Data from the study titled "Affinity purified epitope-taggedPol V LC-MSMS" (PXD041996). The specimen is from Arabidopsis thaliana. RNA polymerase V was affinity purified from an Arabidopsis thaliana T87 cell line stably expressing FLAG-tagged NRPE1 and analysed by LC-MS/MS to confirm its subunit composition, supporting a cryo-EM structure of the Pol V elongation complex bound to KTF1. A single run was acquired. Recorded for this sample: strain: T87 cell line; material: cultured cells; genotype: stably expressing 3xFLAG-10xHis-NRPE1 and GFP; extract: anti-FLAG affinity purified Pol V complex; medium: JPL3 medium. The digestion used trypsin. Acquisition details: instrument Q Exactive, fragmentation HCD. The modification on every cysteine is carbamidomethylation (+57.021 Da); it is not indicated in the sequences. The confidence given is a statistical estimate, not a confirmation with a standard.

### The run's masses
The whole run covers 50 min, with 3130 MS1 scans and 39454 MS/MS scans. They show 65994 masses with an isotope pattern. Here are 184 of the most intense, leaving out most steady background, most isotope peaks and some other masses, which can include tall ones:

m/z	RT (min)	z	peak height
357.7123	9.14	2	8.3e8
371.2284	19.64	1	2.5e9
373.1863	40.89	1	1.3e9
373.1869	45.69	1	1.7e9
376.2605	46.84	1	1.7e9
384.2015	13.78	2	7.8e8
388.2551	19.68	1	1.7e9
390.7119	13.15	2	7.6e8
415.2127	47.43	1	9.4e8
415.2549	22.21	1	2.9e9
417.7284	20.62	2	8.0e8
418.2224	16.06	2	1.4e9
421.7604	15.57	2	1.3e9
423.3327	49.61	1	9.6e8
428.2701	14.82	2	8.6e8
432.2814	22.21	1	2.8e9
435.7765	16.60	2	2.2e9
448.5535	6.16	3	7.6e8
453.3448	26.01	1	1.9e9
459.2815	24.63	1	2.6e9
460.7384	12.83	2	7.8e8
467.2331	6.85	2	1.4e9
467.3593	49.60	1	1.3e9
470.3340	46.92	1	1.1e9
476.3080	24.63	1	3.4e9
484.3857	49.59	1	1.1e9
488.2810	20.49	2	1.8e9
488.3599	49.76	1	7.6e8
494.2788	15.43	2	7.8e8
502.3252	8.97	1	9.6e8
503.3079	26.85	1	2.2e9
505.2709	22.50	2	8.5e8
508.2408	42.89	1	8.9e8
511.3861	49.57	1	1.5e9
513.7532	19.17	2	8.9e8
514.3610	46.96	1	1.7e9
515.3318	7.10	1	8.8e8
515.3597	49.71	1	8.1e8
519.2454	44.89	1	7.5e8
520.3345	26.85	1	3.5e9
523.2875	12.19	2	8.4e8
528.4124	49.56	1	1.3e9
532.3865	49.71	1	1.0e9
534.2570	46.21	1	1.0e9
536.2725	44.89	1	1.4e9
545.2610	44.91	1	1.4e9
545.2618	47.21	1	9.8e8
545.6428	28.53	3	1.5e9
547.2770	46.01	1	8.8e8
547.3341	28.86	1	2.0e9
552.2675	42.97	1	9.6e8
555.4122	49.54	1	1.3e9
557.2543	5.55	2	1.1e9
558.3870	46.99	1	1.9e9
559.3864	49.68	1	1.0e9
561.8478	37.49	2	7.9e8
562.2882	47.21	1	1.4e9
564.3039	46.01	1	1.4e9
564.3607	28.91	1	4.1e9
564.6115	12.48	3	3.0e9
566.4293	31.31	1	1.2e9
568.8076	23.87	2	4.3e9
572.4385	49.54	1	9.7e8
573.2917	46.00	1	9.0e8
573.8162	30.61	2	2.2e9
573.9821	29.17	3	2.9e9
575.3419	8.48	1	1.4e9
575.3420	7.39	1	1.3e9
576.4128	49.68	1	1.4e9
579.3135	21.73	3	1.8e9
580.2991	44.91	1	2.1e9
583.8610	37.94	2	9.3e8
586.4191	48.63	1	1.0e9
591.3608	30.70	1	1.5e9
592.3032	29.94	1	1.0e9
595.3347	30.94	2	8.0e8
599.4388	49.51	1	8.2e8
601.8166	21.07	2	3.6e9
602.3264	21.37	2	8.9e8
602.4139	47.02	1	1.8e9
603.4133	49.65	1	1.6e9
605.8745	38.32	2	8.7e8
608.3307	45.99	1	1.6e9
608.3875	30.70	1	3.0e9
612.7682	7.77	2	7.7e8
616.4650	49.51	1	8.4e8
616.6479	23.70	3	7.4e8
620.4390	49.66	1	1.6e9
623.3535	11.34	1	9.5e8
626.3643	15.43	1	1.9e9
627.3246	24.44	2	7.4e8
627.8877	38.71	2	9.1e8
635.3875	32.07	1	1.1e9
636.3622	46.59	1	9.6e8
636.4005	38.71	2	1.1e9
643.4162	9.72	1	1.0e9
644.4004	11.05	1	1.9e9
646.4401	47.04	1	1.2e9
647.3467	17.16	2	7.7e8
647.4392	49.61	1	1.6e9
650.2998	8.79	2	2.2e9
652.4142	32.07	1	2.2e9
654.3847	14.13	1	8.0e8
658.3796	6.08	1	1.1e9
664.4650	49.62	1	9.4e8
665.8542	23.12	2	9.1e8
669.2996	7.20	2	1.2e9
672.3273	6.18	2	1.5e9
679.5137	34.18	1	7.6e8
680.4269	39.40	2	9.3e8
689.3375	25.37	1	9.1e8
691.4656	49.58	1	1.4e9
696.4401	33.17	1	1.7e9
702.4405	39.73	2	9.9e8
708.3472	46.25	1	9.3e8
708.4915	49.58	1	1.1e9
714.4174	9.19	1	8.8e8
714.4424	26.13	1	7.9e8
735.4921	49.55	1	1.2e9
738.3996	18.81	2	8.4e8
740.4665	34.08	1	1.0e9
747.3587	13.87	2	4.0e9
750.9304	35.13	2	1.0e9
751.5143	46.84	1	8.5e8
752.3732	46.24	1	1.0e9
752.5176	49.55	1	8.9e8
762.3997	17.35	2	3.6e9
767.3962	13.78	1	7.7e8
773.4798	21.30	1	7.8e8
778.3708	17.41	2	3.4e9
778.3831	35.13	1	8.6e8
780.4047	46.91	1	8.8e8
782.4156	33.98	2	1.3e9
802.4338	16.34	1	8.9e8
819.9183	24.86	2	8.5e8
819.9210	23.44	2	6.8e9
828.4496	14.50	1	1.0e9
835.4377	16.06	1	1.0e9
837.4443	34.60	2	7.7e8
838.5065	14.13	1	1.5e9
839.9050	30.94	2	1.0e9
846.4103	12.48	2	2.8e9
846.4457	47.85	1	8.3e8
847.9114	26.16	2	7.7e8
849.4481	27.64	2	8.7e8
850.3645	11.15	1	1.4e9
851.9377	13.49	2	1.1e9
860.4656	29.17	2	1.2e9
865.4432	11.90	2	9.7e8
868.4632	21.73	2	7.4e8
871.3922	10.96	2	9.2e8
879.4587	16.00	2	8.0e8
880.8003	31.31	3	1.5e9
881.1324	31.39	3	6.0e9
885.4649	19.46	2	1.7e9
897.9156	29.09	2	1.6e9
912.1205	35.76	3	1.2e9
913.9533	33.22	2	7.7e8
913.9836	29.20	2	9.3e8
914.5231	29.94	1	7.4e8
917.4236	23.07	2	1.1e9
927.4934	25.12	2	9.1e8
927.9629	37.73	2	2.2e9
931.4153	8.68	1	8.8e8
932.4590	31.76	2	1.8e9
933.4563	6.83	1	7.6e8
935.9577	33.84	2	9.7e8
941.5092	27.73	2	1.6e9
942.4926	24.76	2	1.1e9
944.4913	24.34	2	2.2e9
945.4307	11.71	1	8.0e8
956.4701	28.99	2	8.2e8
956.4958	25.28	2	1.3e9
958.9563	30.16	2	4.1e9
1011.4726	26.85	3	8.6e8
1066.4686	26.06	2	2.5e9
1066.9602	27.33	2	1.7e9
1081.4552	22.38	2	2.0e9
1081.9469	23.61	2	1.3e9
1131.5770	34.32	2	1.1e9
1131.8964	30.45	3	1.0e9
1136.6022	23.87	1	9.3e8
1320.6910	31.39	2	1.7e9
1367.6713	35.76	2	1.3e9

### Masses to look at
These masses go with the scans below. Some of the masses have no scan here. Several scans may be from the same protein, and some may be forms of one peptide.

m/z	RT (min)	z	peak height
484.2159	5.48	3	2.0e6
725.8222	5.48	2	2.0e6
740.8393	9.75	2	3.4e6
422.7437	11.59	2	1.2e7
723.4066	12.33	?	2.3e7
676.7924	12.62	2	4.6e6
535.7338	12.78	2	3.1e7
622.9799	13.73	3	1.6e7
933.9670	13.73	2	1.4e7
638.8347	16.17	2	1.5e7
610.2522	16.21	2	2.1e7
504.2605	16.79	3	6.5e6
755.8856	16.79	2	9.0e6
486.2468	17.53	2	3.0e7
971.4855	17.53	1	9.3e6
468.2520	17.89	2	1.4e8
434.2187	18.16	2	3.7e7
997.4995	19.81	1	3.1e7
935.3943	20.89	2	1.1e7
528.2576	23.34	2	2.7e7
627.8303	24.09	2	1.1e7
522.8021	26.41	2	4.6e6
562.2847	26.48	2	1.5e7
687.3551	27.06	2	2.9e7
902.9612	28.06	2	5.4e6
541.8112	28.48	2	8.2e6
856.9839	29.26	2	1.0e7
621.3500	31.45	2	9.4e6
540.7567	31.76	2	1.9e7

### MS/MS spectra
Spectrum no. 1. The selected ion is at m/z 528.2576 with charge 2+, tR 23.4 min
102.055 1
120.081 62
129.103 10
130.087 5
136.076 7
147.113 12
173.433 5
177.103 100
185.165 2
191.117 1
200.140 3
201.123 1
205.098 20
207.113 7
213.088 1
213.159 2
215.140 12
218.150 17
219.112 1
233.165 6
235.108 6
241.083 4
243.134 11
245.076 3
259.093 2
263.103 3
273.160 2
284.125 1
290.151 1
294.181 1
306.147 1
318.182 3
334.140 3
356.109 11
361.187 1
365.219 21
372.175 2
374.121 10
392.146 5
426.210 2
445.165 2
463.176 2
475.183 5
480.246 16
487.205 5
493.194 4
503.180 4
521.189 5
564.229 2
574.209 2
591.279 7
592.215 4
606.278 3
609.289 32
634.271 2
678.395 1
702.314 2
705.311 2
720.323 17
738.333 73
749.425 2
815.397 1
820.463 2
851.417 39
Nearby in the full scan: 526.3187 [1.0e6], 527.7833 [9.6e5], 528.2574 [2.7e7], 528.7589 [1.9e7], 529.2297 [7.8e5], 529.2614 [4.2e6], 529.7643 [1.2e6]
Peaks accounted for:
- 177.10: a2
- 738.33: y6
- 120.08: immonium F
- 851.42: y7
- 609.29: y5
- 365.22: y3
- 205.10: b2
- 720.32: y6-H2O
- 218.15: y2
- 480.25: y4
- 147.11: y1
- 215.14: int(IE-CO)
- 356.11: int(EED-H2O)
- 243.13: int(IE)
- 374.12: int(EED)
- 129.10: y1-H2O
- 591.28: y5-H2O
- 235.11: int(DF-CO)
- 392.15: int(EDF)
- 487.21: int(IEED)
- 130.09: y1-NH3
- 521.19: int(EEDF)
- 241.08: int(EE-H2O)
- 334.14: int(DFA)
- 245.08: int(ED)
- 263.10: int(DF)
- 200.14: y2-H2O
- 318.18: b3
- 259.09: int(EE)
- 372.18: int(IEE)
- 426.21: y7 2+
- 219.11: int(FA)
- 102.06: immonium E
- 191.12: int(FA-CO)
- 201.12: y2-NH3
ID: GFIEEDFAK
Confidence: 99%
Other candidates: none
Source protein: Serine hydroxymethyltransferase 2, mitochondrial (SHM2, Q94C74)

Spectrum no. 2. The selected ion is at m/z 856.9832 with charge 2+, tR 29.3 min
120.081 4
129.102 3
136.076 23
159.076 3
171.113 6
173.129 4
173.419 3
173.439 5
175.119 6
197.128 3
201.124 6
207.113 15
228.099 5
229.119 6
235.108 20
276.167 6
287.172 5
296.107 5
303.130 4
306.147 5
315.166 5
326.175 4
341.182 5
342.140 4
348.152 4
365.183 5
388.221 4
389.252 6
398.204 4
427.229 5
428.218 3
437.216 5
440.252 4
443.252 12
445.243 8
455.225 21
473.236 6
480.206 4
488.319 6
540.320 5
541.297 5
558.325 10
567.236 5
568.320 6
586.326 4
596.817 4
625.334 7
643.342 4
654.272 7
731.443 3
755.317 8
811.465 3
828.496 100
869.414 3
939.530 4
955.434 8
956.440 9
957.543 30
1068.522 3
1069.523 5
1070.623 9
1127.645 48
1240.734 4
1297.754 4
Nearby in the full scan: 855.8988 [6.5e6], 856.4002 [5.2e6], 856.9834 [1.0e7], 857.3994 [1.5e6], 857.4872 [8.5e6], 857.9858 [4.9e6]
Peaks accounted for: -
ID: no confident match

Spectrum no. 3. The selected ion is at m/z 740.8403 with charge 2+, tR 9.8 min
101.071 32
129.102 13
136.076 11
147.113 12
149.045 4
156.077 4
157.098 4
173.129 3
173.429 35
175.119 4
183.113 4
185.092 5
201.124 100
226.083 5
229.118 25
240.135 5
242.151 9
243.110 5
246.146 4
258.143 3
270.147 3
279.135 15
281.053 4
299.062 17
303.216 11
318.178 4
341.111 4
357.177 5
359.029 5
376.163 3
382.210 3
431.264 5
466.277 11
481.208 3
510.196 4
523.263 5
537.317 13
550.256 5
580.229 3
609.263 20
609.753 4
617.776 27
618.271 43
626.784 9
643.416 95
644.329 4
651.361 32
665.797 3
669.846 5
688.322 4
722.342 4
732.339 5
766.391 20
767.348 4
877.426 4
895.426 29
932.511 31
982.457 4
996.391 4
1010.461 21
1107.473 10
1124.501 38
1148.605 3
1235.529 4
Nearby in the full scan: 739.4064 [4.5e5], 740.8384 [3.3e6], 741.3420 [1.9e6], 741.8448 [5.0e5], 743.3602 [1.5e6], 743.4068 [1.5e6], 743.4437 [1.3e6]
Peaks accounted for:
- 201.12: a2
- 618.27: y10-NH3 2+
- 1124.50: y9
- 651.36: y5
- 101.07: immonium Q
- 895.43: y7
- 617.78: y10-H2O 2+
- 229.12: b2
- 1010.46: y8
- 766.39: y6
- 537.32: y4
- 129.10: y1-H2O
- 147.11: y1
- 303.22: y2
- 466.28: y3
- 136.08: immonium Y
- 1107.47: y9-NH3
- 242.15: int(LQ)
- 626.78: y10 2+
- 243.11: int(QN)
- 357.18: b3
- 1235.53: y10-NH3
- 877.43: y7-H2O
ID: DLQNDEDNAYRK
Confidence: 99%
Other candidates: none
Source protein: Small ribosomal subunit protein eS1y (RPS3AB, Q42262)

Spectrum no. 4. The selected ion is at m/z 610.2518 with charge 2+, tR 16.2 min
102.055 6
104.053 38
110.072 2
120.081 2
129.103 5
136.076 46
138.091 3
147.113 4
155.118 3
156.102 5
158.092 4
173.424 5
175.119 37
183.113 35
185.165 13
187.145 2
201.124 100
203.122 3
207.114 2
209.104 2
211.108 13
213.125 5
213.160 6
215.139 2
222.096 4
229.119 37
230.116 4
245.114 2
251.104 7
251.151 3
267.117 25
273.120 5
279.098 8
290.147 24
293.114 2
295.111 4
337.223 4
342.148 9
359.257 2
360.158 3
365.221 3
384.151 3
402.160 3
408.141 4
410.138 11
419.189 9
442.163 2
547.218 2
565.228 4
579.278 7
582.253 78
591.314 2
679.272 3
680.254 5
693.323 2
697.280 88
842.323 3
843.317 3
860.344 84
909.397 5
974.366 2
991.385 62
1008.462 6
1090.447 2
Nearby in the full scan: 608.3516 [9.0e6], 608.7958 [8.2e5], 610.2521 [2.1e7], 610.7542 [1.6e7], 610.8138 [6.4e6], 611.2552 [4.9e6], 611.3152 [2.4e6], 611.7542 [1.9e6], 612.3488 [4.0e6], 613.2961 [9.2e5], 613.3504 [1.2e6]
Peaks accounted for:
- 201.12: a2
- 697.28: y5
- 860.34: y6
- 582.25: y4
- 991.39: y7
- 136.08: immonium Y
- 104.05: immonium M
- 175.12: y1
- 229.12: b2
- 267.12: int(MY-CO)
- 290.15: y2
- 211.11: b2-H2O
- 410.14: int(MYD)
- 419.19: y3
- 342.15: b3-H2O
- 279.10: int(YD)
- 251.10: int(YD-CO)
- 102.06: a1
- 680.25: y5-NH3
- 273.12: y2-NH3
- 565.23: y4-NH3
- 295.11: int(MY)
- 408.14: int(DYE)
- 158.09: y1-NH3
- 843.32: y6-NH3
- 360.16: b3
- 679.27: y5-H2O
- 402.16: y3-NH3
- 293.11: int(YE)
- 442.16: int(YDY)
- 974.37: y7-NH3
- 1090.45: y8
ID: EVMYDYEDR
Confidence: 99%
Other candidates: none
Source protein: Serine hydroxymethyltransferase 2, mitochondrial (SHM2, Q94C74)

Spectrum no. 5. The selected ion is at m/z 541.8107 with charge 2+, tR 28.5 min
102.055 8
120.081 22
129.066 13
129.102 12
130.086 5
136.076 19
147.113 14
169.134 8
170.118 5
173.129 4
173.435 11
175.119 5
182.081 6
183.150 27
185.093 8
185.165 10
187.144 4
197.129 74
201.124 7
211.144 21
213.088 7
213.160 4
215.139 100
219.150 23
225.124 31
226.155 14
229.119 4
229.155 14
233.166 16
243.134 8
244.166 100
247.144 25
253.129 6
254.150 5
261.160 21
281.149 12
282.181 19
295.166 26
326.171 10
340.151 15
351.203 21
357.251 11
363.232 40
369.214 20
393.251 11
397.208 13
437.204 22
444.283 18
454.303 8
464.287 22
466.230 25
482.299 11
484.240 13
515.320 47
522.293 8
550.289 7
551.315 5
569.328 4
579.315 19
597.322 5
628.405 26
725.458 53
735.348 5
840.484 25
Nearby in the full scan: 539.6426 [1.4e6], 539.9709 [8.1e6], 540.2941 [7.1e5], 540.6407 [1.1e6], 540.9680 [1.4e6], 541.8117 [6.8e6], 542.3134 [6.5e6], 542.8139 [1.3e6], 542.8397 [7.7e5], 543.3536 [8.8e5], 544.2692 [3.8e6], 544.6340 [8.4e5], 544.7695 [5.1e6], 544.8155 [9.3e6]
Peaks accounted for:
- 215.14: a2
- 244.17: y2
- 725.46: y7
- 515.32: y5
- 363.23: y7 2+
- 225.12: b2-H2O
- 183.15: int(PL-CO)
- 628.41: y6
- 840.48: y8
- 437.20: b4-H2O
- 211.14: int(PL)
- 369.21: int(PLAS)
- 282.18: int(PLA)
- 444.28: y4
- 340.15: b3-H2O
- 147.11: y1
- 226.16: y2-H2O
- 397.21: int(DPLA)
- 129.10: y1-H2O
- 357.25: y3
- 482.30: int(PLASI)
- 326.17: int(IDP)
- 185.09: int(DP-CO)
- 102.06: a1
- 243.13: b2
- 550.29: b5-H2O
- 213.09: int(DP)
- 201.12: int(SI)
- 130.09: y1-NH3
- 173.13: int(SI-CO)
- 229.12: int(ID)
ID: EIDPLASIPK
Confidence: 99%
Other candidates: none
Source protein: U2 small nuclear ribonucleoprotein A' (U2A', P43333)

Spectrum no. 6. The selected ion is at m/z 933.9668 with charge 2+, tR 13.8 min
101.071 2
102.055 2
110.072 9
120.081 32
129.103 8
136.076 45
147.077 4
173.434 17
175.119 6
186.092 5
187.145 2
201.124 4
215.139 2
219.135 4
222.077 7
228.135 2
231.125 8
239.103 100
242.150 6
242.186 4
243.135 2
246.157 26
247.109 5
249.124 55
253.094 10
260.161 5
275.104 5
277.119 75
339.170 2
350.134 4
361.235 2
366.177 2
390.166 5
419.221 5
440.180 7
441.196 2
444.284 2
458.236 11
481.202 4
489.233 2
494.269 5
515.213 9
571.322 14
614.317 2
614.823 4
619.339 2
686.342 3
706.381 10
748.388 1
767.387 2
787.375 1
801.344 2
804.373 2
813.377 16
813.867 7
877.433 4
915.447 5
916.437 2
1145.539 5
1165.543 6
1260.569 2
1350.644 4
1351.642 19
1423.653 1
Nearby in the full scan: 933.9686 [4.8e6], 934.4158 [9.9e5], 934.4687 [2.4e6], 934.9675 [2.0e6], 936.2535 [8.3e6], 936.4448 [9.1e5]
Peaks accounted for:
- 246.16: y2
- 813.38: y14 2+
- 571.32: y5
- 458.24: y4
- 110.07: immonium H
- 175.12: y1
- 915.45: y8
- 1145.54: y10
- 494.27: b4
- 242.19: b2
- 877.43: y15 2+
- 686.34: y6
- 804.37: y14-H2O 2+
- 1260.57: y11
- 361.24: b3-H2O
- 102.06: immonium E
- 101.07: immonium Q
ID: IKHDIDTETQDIPDAR
Confidence: 99%
Other candidates: none
Source protein: Probable ATP synthase 24 kDa subunit, mitochondrial (At2g21870, Q9SJ12)

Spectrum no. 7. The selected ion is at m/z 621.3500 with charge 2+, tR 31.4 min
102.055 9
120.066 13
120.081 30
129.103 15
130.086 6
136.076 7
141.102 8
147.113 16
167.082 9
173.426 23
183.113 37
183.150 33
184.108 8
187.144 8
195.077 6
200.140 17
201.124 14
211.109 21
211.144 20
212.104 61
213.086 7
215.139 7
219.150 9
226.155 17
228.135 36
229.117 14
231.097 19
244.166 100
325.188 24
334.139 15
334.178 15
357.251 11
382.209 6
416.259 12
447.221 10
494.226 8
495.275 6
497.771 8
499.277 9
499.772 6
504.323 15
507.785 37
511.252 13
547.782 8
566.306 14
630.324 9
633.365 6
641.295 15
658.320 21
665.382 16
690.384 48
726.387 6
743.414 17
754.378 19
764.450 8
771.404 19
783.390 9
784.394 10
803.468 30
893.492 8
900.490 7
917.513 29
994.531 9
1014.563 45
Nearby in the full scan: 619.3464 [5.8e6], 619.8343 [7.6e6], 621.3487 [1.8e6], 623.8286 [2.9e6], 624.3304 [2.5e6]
Peaks accounted for:
- 244.17: y2
- 212.10: int(NP)
- 690.38: y6
- 1014.56: y9
- 507.79: y9 2+
- 228.14: b2
- 183.15: int(LP-CO)
- 120.08: immonium F
- 803.47: y7
- 917.51: y8
- 325.19: b3
- 658.32: int(PNLGEF)
- 211.11: b2-NH3
- 211.14: int(LP)
- 226.16: y2-H2O
- 200.14: a2
- 147.11: y1
- 504.32: y4
- 129.10: y1-H2O
- 334.14: int(GEF)
- 511.25: int(PNLGE)
- 357.25: y3
- 447.22: int(LGEF)
- 499.28: y9-NH3 2+
- 102.06: immonium E
- 184.11: int(NP-CO)
- 900.49: y8-NH3
- 633.37: y5
- 382.21: int(PNLG)
- 130.09: y1-NH3
ID: INPNLGEFLPK
Confidence: 99%
Other candidates: none
Source protein: U2 small nuclear ribonucleoprotein A' (U2A', P43333)

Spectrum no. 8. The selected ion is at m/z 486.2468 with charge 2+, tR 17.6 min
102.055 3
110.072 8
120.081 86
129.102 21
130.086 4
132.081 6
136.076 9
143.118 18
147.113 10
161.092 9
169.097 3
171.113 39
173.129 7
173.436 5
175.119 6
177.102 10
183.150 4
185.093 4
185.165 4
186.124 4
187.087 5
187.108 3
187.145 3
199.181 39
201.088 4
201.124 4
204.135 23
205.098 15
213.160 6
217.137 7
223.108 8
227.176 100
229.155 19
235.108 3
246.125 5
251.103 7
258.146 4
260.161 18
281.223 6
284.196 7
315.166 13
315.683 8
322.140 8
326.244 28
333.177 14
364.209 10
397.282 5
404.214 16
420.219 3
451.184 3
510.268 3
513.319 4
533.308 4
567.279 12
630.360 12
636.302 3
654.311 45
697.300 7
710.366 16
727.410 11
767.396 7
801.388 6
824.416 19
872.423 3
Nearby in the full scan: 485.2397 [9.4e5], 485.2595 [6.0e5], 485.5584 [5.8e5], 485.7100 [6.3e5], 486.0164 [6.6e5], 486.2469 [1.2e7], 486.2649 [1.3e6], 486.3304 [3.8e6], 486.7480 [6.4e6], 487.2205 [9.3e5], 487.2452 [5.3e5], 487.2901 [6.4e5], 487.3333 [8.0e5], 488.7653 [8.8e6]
Peaks accounted for:
- 120.08: immonium F
- 654.31: y6
- 204.14: y2
- 129.10: y1-H2O
- 824.42: y8
- 404.21: y4
- 205.10: b2
- 333.18: y3
- 315.17: y3-H2O
- 567.28: y5
- 147.11: y1
- 177.10: a2
- 136.08: immonium Y
- 322.14: int(SYA)
- 767.40: y7
- 187.09: b2-H2O
- 258.15: int(GIS)
- 130.09: y1-NH3
- 186.12: y2-H2O
- 451.18: int(SYAE)
- 102.06: immonium E
- 636.30: y6-H2O
- 187.11: y2-NH3
ID: FGISYAEGK
Confidence: 99%
Other candidates: none
Source protein: Probable aldo-keto reductase 4 (At1g60710, Q93ZN2)

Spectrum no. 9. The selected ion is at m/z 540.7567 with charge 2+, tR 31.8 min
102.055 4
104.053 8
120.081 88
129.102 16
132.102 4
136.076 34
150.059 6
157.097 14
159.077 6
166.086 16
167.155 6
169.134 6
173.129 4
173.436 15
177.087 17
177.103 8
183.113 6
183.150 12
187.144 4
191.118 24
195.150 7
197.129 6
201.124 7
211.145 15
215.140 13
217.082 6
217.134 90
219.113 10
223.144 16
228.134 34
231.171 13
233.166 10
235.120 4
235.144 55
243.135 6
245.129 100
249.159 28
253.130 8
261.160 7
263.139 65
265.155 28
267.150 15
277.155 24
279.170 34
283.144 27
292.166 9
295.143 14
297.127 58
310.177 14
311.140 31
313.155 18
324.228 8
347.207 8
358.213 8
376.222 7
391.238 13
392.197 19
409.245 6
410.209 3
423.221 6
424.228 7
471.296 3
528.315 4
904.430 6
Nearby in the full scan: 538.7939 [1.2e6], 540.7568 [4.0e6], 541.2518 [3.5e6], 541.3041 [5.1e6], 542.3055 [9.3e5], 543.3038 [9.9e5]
Peaks accounted for:
- 120.08: immonium F
- 177.09: y2
- 211.15: b2
- 183.15: a2
- 324.23: b3
- 904.43: b8
- 159.08: y2-H2O
- 528.32: b5
- 471.30: b4
ID: LPLFGCTDSA
Confidence: 70%
Other candidates: none
Source protein: Ribulose bisphosphate carboxylase small subunit 2B, chloroplastic (RBCS-2B, P10797) (or a close relative), if the peptide is right

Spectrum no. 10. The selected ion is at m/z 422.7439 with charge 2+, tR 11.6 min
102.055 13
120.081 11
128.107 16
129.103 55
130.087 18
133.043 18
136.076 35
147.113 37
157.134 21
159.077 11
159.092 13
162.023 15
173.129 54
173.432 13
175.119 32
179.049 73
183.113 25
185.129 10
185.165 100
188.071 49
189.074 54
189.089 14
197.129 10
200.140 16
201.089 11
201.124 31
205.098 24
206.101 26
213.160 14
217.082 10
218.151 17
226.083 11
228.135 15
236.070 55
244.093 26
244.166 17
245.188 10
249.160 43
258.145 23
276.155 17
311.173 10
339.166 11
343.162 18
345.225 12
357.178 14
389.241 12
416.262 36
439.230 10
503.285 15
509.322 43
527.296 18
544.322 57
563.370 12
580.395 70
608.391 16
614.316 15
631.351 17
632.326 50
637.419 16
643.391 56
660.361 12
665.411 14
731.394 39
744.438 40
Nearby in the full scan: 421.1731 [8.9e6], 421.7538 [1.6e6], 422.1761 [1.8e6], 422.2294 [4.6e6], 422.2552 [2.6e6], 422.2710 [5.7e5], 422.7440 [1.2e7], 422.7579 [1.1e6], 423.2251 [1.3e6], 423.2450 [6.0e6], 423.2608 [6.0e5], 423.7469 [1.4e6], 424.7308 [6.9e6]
Peaks accounted for:
- 185.17: a2
- 129.10: y1-H2O
- 632.33: y5
- 731.39: y6
- 147.11: y1
- 258.15: y2-H2O
- 130.09: y1-NH3
- 343.16: int(VEN)
- 276.16: y2
- 503.29: y4
- 614.32: y5-H2O
- 213.16: b2
- 357.18: int(ENL)
- 102.06: immonium E
- 389.24: y3
- 339.17: int(ENL-H2O)
ID: LVENLEK
Confidence: 99%
Other candidates: none
Source protein: Probable aldo-keto reductase 4 (At1g60710, Q93ZN2)

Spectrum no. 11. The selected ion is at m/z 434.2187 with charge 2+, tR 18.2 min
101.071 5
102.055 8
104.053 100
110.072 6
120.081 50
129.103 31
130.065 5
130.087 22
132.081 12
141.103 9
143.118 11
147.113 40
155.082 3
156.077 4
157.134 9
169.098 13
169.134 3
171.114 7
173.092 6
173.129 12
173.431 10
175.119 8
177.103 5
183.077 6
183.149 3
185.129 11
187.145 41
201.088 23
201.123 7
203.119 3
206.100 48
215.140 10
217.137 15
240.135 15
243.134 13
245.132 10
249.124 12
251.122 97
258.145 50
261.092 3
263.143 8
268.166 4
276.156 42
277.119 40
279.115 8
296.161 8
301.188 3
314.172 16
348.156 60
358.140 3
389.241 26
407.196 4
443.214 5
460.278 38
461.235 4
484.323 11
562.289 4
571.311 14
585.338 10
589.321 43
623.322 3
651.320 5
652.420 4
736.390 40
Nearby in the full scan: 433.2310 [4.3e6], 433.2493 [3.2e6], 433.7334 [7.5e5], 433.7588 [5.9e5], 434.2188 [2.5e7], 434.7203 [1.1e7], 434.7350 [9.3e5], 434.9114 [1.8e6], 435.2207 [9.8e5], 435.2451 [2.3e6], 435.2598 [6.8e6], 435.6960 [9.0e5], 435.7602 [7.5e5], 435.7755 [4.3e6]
Peaks accounted for:
- 104.05: immonium M
- 251.12: a2
- 348.16: int(FEA)
- 120.08: immonium F
- 258.15: y2-H2O
- 589.32: y5
- 276.16: y2
- 147.11: y1
- 277.12: int(FE)
- 736.39: y6
- 460.28: y4
- 129.10: y1-H2O
- 389.24: y3
- 201.09: int(EA)
- 130.09: y1-NH3
- 314.17: int(EAL)
- 571.31: y5-H2O
- 243.13: int(LE)
- 249.12: int(FE-CO)
- 185.13: int(AL)
- 215.14: int(LE-CO)
- 157.13: int(AL-CO)
- 102.06: immonium E
- 279.12: b2
- 296.16: int(EAL-H2O)
- 173.09: int(EA-CO)
- 183.08: int(EA-H2O)
- 443.21: int(EALE)
ID: MFEALEK
Confidence: 99%
Other candidates: none
Source protein: Probable ATP synthase 24 kDa subunit, mitochondrial (At2g21870, Q9SJ12)

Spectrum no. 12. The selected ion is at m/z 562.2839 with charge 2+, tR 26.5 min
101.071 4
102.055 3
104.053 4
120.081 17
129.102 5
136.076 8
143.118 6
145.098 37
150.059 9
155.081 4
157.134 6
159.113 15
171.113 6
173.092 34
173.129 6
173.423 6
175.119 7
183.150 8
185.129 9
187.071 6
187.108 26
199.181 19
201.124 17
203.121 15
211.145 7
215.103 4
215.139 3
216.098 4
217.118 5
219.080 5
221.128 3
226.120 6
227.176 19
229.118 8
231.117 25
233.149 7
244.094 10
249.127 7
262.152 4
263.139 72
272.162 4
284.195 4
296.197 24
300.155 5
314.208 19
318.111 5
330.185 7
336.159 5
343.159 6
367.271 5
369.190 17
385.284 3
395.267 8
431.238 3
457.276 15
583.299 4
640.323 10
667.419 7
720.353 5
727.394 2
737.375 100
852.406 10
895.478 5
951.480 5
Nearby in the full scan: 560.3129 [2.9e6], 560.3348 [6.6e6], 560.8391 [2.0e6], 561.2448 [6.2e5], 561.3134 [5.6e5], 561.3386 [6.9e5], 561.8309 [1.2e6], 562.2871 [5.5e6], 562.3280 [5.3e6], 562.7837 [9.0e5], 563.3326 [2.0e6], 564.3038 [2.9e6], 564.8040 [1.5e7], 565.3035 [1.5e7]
Peaks accounted for:
- 737.38: y6
- 145.10: a2
- 173.09: b2
- 369.19: y6 2+
- 120.08: immonium F
- 640.32: y5
- 852.41: y7
- 175.12: y1
- 951.48: y8
- 720.35: y6-NH3
- 272.16: b3
- 583.30: y4
- 155.08: b2-H2O
ID: TAVDPGNFFR
Confidence: 99%
Other candidates: none
Source protein: Berberine bridge enzyme-like 19 (At4g20830, Q9SVG4)

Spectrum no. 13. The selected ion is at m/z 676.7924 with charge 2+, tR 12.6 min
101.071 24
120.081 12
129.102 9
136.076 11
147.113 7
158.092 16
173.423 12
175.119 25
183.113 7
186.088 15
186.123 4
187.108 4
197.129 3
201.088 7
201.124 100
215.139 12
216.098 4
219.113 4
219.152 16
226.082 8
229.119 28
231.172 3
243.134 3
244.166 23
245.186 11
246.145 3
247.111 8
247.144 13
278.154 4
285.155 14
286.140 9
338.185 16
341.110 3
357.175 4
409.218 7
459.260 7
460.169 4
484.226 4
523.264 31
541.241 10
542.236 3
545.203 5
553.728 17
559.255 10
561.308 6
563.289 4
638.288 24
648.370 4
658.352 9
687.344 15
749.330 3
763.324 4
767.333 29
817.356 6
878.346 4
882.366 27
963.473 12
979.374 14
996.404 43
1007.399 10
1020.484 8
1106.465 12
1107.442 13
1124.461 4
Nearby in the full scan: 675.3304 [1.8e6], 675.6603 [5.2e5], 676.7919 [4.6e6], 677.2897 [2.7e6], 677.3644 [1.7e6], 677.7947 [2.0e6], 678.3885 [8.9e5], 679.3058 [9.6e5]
Compared with scan 3, the neutral mass is about 128.10 Da lighter. Shared peaks include that scan's b2 and b3. Moved by the same mass: that scan's y2 to 175.12 (y1 here), y3 to 338.19 (y2 here), y4 to 409.22 (y3 here), y5 to 523.26 (y4 here), y6 to 638.29 (y5 here).
Peaks accounted for:
- 201.12: a2
- 996.40: y8
- 523.26: y4
- 767.33: y6
- 229.12: b2
- 882.37: y7
- 175.12: y1
- 101.07: immonium Q
- 638.29: y5
- 553.73: y9-H2O 2+
- 158.09: y1-NH3
- 338.19: y2
- 186.09: int(NA)
- 979.37: y8-NH3
- 1107.44: y9-NH3
- 136.08: immonium Y
- 409.22: y3
- 357.18: b3
- 1124.46: y9
- 749.33: y6-H2O
ID: DLQNDEDNAYR
Confidence: 99%
Other candidates: none
Source protein: Small ribosomal subunit protein eS1y (RPS3AB, Q42262)

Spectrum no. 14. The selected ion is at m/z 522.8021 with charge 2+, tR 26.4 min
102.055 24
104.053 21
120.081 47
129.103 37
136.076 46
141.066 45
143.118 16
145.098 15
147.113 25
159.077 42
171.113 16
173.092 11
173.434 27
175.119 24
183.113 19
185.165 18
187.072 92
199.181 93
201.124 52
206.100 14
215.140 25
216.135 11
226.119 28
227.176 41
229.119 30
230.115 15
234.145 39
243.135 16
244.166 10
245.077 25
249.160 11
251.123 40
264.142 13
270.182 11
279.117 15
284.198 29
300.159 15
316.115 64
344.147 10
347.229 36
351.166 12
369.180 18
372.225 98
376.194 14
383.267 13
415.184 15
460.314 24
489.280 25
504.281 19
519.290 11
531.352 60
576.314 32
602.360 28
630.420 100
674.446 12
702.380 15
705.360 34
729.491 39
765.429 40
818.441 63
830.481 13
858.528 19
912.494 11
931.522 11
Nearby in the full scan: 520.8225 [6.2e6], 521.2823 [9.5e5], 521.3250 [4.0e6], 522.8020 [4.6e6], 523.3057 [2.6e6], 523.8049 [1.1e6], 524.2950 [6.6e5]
Peaks accounted for:
- 630.42: y6
- 187.07: b2
- 316.12: b3
- 531.35: y5
- 159.08: a2
- 234.15: y2
- 729.49: y7
- 129.10: y1-H2O
- 347.23: y3
- 284.20: int(VAL)
- 147.11: y1
- 102.06: immonium E
- 460.31: y4
- 858.53: y8
- 415.18: b4
- 383.27: int(VVAL)
- 270.18: int(VVA)
- 216.14: y2-H2O
- 344.15: int(DEV)
ID: ADEVVALLSK
Confidence: 99%
Other candidates: none
Source protein: Berberine bridge enzyme-like 19 (At4g20830, Q9SVG4)

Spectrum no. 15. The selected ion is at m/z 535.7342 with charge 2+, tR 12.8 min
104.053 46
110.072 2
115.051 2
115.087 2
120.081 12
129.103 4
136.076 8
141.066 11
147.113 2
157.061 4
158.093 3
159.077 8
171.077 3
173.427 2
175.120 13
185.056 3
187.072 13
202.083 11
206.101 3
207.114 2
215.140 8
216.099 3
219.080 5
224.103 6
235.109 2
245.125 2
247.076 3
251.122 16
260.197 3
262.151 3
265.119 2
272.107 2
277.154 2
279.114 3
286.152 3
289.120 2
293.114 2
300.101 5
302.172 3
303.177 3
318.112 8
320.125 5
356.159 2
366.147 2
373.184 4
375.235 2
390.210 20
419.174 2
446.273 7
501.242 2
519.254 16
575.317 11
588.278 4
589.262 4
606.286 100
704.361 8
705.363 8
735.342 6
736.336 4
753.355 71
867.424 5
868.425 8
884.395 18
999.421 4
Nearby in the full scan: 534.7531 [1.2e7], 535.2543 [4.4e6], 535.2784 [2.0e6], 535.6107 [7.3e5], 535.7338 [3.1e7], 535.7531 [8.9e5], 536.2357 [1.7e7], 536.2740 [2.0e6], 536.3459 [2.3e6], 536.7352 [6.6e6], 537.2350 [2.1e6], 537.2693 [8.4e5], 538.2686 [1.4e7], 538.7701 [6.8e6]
Peaks accounted for:
- 606.29: y5
- 753.36: y6
- 104.05: immonium M
- 390.21: y3
- 884.40: y7
- 251.12: y4-H2O 2+
- 519.25: y4
- 175.12: y1
- 187.07: b2
- 120.08: immonium F
- 318.11: b3
- 159.08: a2
- 735.34: y6-H2O
- 219.08: int(DM-CO)
- 300.10: b3-H2O
- 373.18: y3-NH3
- 589.26: y5-NH3
- 588.28: y5-H2O
- 999.42: y8
- 303.18: y2
- 216.10: int(SQ)
- 158.09: y1-NH3
- 286.15: y2-NH3
- 247.08: int(DM)
- 501.24: y4-H2O
- 235.11: int(FS)
- 207.11: int(FS-CO)
- 366.15: int(MFS)
ID: ADMFSESQR
Confidence: 99%
Other candidates: none
Source protein: Probable ATP synthase 24 kDa subunit, mitochondrial (At2g21870, Q9SJ12)

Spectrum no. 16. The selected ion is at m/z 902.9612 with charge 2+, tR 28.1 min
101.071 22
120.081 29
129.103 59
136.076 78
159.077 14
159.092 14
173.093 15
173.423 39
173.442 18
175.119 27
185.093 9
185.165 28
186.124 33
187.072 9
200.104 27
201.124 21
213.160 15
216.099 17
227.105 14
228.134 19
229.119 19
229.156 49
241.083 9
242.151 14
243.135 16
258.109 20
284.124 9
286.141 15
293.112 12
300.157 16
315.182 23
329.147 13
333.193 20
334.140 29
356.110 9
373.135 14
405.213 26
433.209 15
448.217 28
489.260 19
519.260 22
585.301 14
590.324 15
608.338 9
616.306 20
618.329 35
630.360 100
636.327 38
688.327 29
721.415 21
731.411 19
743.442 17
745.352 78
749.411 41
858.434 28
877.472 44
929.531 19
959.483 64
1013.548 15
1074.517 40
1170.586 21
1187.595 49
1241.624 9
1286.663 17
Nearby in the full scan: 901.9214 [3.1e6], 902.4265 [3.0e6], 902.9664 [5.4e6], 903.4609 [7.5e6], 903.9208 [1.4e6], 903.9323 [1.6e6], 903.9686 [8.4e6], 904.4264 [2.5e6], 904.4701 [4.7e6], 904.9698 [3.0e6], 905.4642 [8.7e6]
Peaks accounted for:
- 745.35: y7
- 959.48: y9
- 1187.60: y11
- 1074.52: y10
- 618.33: b6
- 186.12: b2
- 120.08: immonium F
- 334.14: int(FDA)
- 688.33: y6
- 858.43: y8
- 448.22: b4
- 175.12: y1
- 405.21: y3
- 315.18: b3-H2O
- 519.26: b5
- 333.19: b3
- 228.13: int(IGG)
- 731.41: b7
- 1286.66: y12
- 286.14: int(DAV)
- 433.21: int(FDAV)
- 585.30: y11-H2O 2+
- 284.12: int(GPE)
ID: GKFDAVLDTIGGPETER
Confidence: 99%
Other candidates: none
Source protein: Zinc-binding dehydrogenase, putative (Q8LBA4)

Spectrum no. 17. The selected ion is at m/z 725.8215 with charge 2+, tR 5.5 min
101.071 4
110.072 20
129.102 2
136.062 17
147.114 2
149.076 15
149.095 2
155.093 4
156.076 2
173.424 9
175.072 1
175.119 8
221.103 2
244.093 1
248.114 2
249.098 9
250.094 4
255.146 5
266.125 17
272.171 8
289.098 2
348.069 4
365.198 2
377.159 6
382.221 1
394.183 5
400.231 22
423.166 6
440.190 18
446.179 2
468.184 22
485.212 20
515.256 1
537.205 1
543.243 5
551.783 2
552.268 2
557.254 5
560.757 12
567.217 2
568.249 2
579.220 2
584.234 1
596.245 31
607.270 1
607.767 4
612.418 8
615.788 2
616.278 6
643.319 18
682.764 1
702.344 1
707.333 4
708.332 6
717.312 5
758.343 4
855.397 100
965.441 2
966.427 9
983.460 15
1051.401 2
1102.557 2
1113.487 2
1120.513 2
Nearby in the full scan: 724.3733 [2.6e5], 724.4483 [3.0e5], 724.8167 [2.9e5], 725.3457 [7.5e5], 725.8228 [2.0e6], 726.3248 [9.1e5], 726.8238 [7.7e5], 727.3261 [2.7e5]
Peaks accounted for:
- 855.40: y7
- 596.25: b5
- 468.18: b4
- 400.23: y3
- 110.07: immonium H
- 643.32: y5
- 440.19: a4
- 266.13: int(QH)
- 983.46: y8
- 560.76: y9 2+
- 966.43: y8-NH3
- 175.12: y1
- 272.17: y2
- 616.28: y10-NH3 2+
- 394.18: int(QHQ)
- 255.15: y2-NH3
- 717.31: prec-NH3 2+
- 101.07: immonium Q
- 758.34: y6
- 965.44: y8-H2O
- 568.25: a5
- 579.22: b5-NH3
- 1120.51: y9
- 1051.40: b9
- 615.79: y10-H2O 2+
- 584.23: int(PDQDQ)
- 175.07: a2
- 382.22: y3-H2O
- 244.09: int(DQ)
- 515.26: y4
ID: SDQHQPDQDQPR
Confidence: 99%
Other candidates: none
Source protein: Ethylene-responsive transcription factor ERF113 (ERF113, Q9LYU3)

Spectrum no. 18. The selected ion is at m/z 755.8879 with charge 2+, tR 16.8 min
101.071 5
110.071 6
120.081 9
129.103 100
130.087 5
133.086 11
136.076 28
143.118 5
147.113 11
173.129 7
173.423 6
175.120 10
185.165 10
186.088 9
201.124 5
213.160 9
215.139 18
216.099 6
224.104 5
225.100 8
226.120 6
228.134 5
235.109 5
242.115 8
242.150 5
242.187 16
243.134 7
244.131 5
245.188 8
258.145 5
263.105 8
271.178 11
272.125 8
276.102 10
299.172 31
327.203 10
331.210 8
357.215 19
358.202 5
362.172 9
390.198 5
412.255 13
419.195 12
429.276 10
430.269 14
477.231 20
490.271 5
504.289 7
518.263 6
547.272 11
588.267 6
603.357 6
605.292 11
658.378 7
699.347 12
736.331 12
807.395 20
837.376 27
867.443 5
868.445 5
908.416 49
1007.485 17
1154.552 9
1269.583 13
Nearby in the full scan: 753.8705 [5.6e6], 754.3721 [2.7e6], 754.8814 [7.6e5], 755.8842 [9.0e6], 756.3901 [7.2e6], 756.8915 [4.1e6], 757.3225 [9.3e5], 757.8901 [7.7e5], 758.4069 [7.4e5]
Peaks accounted for:
- 129.10: y1-H2O
- 908.42: y8
- 837.38: y7
- 477.23: y4
- 357.22: b3
- 1007.49: y9
- 242.19: b2
- 1269.58: y11
- 736.33: y6
- 419.20: y7 2+
- 699.35: y12 2+
- 605.29: y5
- 147.11: y1
- 362.17: int(DFV)
- 120.08: immonium F
- 1154.55: y10
- 504.29: b4
- 603.36: b5
- 588.27: y5-NH3
- 130.09: y1-NH3
- 390.20: y3
- 490.27: int(KDFV)
- 258.15: y2-H2O
- 101.07: immonium Q
ID: LKDFVATMQSNEK
Confidence: 99%
Other candidates: none
Source protein: Serine hydroxymethyltransferase 2, mitochondrial (SHM2, Q94C74)

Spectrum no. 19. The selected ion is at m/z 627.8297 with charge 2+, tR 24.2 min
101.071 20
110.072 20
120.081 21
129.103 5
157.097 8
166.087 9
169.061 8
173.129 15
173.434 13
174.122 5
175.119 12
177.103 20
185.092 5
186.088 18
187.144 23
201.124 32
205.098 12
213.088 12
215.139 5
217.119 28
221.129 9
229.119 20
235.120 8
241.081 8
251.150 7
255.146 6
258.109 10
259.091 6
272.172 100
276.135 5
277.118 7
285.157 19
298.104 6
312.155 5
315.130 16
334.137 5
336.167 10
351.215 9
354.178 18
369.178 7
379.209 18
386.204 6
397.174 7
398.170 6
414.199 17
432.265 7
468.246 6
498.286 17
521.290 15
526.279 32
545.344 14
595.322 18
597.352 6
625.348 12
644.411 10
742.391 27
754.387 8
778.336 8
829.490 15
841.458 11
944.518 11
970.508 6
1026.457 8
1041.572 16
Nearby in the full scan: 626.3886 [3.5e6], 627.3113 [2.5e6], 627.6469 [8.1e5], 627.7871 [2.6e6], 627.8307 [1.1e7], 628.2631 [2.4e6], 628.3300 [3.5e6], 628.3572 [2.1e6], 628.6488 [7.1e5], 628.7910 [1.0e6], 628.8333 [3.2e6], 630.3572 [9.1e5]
Peaks accounted for:
- 217.12: y2
- 742.39: y7
- 120.08: immonium F
- 101.07: immonium Q
- 110.07: immonium H
- 285.16: b3
- 354.18: y3
- 595.32: y6
- 379.21: int(GALH)
- 414.20: b4
- 315.13: int(GQE)
- 841.46: y8
- 336.17: y3-H2O
- 157.10: b2
- 397.17: b4-NH3
- 970.51: y9
- 386.20: a4
- 129.10: a2
- 276.14: int(FGA)
ID: VGQEVFGALHPT
Confidence: 99%
Other candidates: none
Source protein: Zinc-binding dehydrogenase, putative (Q8LBA4)

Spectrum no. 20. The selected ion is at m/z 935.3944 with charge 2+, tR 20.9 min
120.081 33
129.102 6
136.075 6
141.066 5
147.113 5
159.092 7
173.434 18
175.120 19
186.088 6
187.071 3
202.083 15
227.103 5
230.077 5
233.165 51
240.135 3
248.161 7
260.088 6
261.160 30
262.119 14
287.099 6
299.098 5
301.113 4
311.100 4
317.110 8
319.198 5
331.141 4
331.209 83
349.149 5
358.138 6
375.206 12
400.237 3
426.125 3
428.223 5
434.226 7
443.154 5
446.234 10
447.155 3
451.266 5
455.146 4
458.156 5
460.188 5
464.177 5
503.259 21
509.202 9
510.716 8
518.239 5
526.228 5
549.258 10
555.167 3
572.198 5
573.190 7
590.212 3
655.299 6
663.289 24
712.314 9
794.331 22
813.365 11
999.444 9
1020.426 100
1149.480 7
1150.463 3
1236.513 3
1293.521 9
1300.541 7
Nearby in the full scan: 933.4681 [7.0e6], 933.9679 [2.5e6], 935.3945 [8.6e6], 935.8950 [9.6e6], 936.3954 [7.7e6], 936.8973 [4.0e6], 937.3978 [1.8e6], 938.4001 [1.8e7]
Peaks accounted for:
- 120.08: immonium F
- 261.16: y2
- 129.10: y1-H2O
- 655.30: y5
- 136.08: immonium Y
- 358.14: b4
- 518.24: y4
- 147.11: y1
- 187.07: b2
ID: ADGNFYFVDADHCPNK
Confidence: 90%
Other candidates: none
Source protein: Transmembrane protein (AXX17_At2g32450, A0A178VR57)

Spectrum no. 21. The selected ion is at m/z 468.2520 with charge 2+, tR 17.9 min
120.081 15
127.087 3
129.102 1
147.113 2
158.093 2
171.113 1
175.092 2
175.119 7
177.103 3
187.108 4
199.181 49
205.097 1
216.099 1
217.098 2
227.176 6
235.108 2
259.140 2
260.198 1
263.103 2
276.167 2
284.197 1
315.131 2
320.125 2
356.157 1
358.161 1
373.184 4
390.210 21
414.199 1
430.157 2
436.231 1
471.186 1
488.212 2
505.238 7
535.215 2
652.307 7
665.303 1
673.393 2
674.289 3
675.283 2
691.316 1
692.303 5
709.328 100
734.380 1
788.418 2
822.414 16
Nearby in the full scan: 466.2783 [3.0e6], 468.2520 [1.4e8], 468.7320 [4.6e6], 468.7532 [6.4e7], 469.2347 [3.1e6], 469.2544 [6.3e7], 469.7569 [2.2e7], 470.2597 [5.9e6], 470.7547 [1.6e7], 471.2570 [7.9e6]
Peaks accounted for:
- 709.33: y6
- 199.18: a2
- 390.21: y3
- 822.41: y7
- 120.08: immonium F
- 175.12: y1
- 505.24: y4
- 652.31: y5
- 227.18: b2
- 692.30: y6-NH3
- 373.18: y3-NH3
- 177.10: int(GF-CO)
- 259.14: y2-NH3
- 276.17: y2
- 235.11: int(FD-CO)
- 488.21: y4-NH3
- 158.09: y1-NH3
- 263.10: int(FD)
- 320.13: int(GFD)
- 691.32: y6-H2O
- 284.20: b3
- 205.10: int(GF)
- 216.10: int(NT)
- 171.11: int(IG)
ID: IIGFDNTR
Confidence: 99%
Other candidates: none
Source protein: Ribulose bisphosphate carboxylase small subunit 2B, chloroplastic (RBCS-2B, P10797) (or a close relative)

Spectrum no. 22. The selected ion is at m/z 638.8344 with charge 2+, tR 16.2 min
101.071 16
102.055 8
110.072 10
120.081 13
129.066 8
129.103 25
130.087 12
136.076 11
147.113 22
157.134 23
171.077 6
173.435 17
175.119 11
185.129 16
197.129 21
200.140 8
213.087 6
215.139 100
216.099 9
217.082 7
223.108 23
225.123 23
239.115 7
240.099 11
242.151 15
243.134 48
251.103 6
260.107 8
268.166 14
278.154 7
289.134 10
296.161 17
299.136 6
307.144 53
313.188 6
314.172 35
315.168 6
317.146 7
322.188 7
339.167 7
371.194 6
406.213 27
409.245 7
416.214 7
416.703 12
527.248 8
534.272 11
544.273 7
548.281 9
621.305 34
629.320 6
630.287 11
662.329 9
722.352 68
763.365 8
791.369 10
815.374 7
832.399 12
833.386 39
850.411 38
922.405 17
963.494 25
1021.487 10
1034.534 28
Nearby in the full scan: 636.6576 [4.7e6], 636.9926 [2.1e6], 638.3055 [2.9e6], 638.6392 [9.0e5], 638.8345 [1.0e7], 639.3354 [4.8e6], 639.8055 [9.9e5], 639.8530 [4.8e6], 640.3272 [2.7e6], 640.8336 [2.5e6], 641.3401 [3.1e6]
Peaks accounted for:
- 215.14: a2
- 722.35: y6
- 307.14: y2
- 243.13: b2
- 833.39: y7-NH3
- 850.41: y7
- 314.17: b3
- 621.31: y5
- 1034.53: y9
- 406.21: y3
- 963.49: y8
- 129.10: y1-H2O
- 225.12: b2-H2O
- 157.13: int(LA-CO)
- 147.11: y1
- 296.16: b3-H2O
- 185.13: int(LA)
- 101.07: immonium Q
- 242.15: int(LQ)
- 832.40: y7-H2O
- 130.09: y1-NH3
- 416.70: y7-H2O 2+
- 534.27: y4
- 289.13: y2-H2O
- 216.10: int(SQ)
- 102.06: a1
- 260.11: int(VC)
- 409.25: b4-H2O
- 317.15: int(QTS)
- 416.21: int(TSQV)
- 299.14: int(QTS-H2O)
- 315.17: int(SQV)
- 313.19: int(ALQ)
ID: ELALQTSQVCK
Confidence: 99%
Other candidates: none
Source protein: DEAD-box ATP-dependent RNA helicase 12 (RH12, Q9M2E0) (or a close relative)

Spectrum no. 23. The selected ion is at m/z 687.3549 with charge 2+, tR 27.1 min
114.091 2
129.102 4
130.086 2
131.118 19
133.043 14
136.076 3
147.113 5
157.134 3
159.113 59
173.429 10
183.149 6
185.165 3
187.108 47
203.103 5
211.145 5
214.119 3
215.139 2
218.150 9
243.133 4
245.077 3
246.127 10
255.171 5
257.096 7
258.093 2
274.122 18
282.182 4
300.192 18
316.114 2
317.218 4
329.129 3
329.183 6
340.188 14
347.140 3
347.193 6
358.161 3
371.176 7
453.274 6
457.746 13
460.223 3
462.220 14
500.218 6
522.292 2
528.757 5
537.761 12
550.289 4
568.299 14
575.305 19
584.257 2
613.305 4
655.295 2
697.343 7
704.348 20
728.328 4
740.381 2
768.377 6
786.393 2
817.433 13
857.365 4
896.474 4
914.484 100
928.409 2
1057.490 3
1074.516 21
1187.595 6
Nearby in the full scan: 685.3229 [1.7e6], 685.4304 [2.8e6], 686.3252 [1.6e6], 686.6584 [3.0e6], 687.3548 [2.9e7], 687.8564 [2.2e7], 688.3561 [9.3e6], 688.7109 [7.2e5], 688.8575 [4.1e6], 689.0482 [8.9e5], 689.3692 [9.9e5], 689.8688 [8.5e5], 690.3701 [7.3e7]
Peaks accounted for:
- 914.48: y8
- 159.11: a2
- 187.11: b2
- 1074.52: y9
- 704.35: y6
- 575.31: y5
- 274.12: int(IC)
- 300.19: b3
- 340.19: int(PLE)
- 462.22: y4
- 133.04: immonium C(cam)
- 568.30: int(PLELD)
- 817.43: y7
- 457.75: y8 2+
- 537.76: y9 2+
- 246.13: int(IC-CO)
- 218.15: y2
- 371.18: int(ICP)
- 697.34: int(PLELDE)
- 347.19: y3
- 1187.60: y10
- 500.22: int(CPLE)
- 453.27: int(PLEL)
- 329.18: y3-H2O
- 183.15: int(PL-CO)
- 211.15: int(PL)
- 528.76: y9-H2O 2+
- 147.11: y1
- 129.10: y1-H2O
- 243.13: int(LE)
- 896.47: y8-H2O
- 282.18: b3-H2O
- 358.16: int(ELD)
- 1057.49: y9-NH3
- 460.22: b4
- 245.08: int(DE)
- 215.14: int(LE-CO)
- 316.11: int(DEA)
- 258.09: int(CP)
- 130.09: y1-NH3
ID: SVICPLELDEAK
Confidence: 99%
Other candidates: none
Source protein: Transmembrane 9 superfamily member 1 (TMN1, Q940G0)

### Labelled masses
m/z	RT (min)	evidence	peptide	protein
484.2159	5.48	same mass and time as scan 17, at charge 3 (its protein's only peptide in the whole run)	SDQHQPDQDQPR	ERF113 (rests on one peptide)
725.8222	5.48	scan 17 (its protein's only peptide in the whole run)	SDQHQPDQDQPR	ERF113 (rests on one peptide)
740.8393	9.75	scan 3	DLQNDEDNAYRK	RPS3AB
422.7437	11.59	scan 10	LVENLEK	At1g60710
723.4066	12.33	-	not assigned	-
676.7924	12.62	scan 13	DLQNDEDNAYR	RPS3AB
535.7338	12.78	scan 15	ADMFSESQR	At2g21870
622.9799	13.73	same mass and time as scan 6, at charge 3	IKHDIDTETQDIPDAR	At2g21870
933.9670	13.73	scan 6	IKHDIDTETQDIPDAR	At2g21870
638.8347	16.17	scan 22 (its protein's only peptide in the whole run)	ELALQTSQVCK	RH12 (or a close relative) (rests on one peptide)
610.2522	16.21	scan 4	EVMYDYEDR	SHM2
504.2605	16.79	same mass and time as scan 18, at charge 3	LKDFVATMQSNEK	SHM2
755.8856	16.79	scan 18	LKDFVATMQSNEK	SHM2
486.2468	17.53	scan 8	FGISYAEGK	At1g60710
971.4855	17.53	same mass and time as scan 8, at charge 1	FGISYAEGK	At1g60710
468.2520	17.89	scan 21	IIGFDNTR	RBCS-2B (or a close relative)
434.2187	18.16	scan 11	MFEALEK	At2g21870
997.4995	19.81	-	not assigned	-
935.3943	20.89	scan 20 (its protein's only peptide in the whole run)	ADGNFYFVDADHCPNK	Transmembrane protein (A0A178VR57) (rests on one peptide)
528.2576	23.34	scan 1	GFIEEDFAK	SHM2
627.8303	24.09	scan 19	VGQEVFGALHPT	Zinc-binding dehydrogenase, putative (Q8LBA4)
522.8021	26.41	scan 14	ADEVVALLSK	At4g20830
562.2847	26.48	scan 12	TAVDPGNFFR	At4g20830
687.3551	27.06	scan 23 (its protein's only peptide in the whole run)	SVICPLELDEAK	TMN1 (rests on one peptide)
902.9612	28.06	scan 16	GKFDAVLDTIGGPETER	Zinc-binding dehydrogenase, putative (Q8LBA4)
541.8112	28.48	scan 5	EIDPLASIPK	U2A'
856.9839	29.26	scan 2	not assigned	-
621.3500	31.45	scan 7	INPNLGEFLPK	U2A'
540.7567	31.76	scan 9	LPLFGCTDSA (uncertain)	RBCS-2B (or a close relative), if the peptide is right

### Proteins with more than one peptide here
- Scans 1, 4 and 18: 3 peptides of Serine hydroxymethyltransferase 2, mitochondrial (SHM2, Q94C74). These scans cover residues 311-319, 440-448 and 472-484 of its 517 residues.
- Scans 3 and 13: 2 peptides of Small ribosomal subunit protein eS1y (RPS3AB, Q42262). These scans cover residues 72-83 of its 262 residues.
- Scans 5 and 7: 2 peptides of U2 small nuclear ribonucleoprotein A' (U2A', P43333). These scans cover residues 79-89 and 105-114 of its 249 residues.
- Scans 6, 11 and 15: 3 peptides of Probable ATP synthase 24 kDa subunit, mitochondrial (At2g21870, Q9SJ12). These scans cover residues 94-118 and 143-149 of its 240 residues.
- Scans 8 and 10: 2 peptides of Probable aldo-keto reductase 4 (At1g60710, Q93ZN2). These scans cover residues 90-98 and 222-228 of its 345 residues.
- Scans 12 and 14: 2 peptides of Berberine bridge enzyme-like 19 (At4g20830, Q9SVG4). These scans cover residues 321-330 and 519-528 of its 570 residues.
- Scans 16 and 19: 2 peptides of Zinc-binding dehydrogenase, putative (Q8LBA4). These scans cover residues 115-126 and 239-255 of its 366 residues.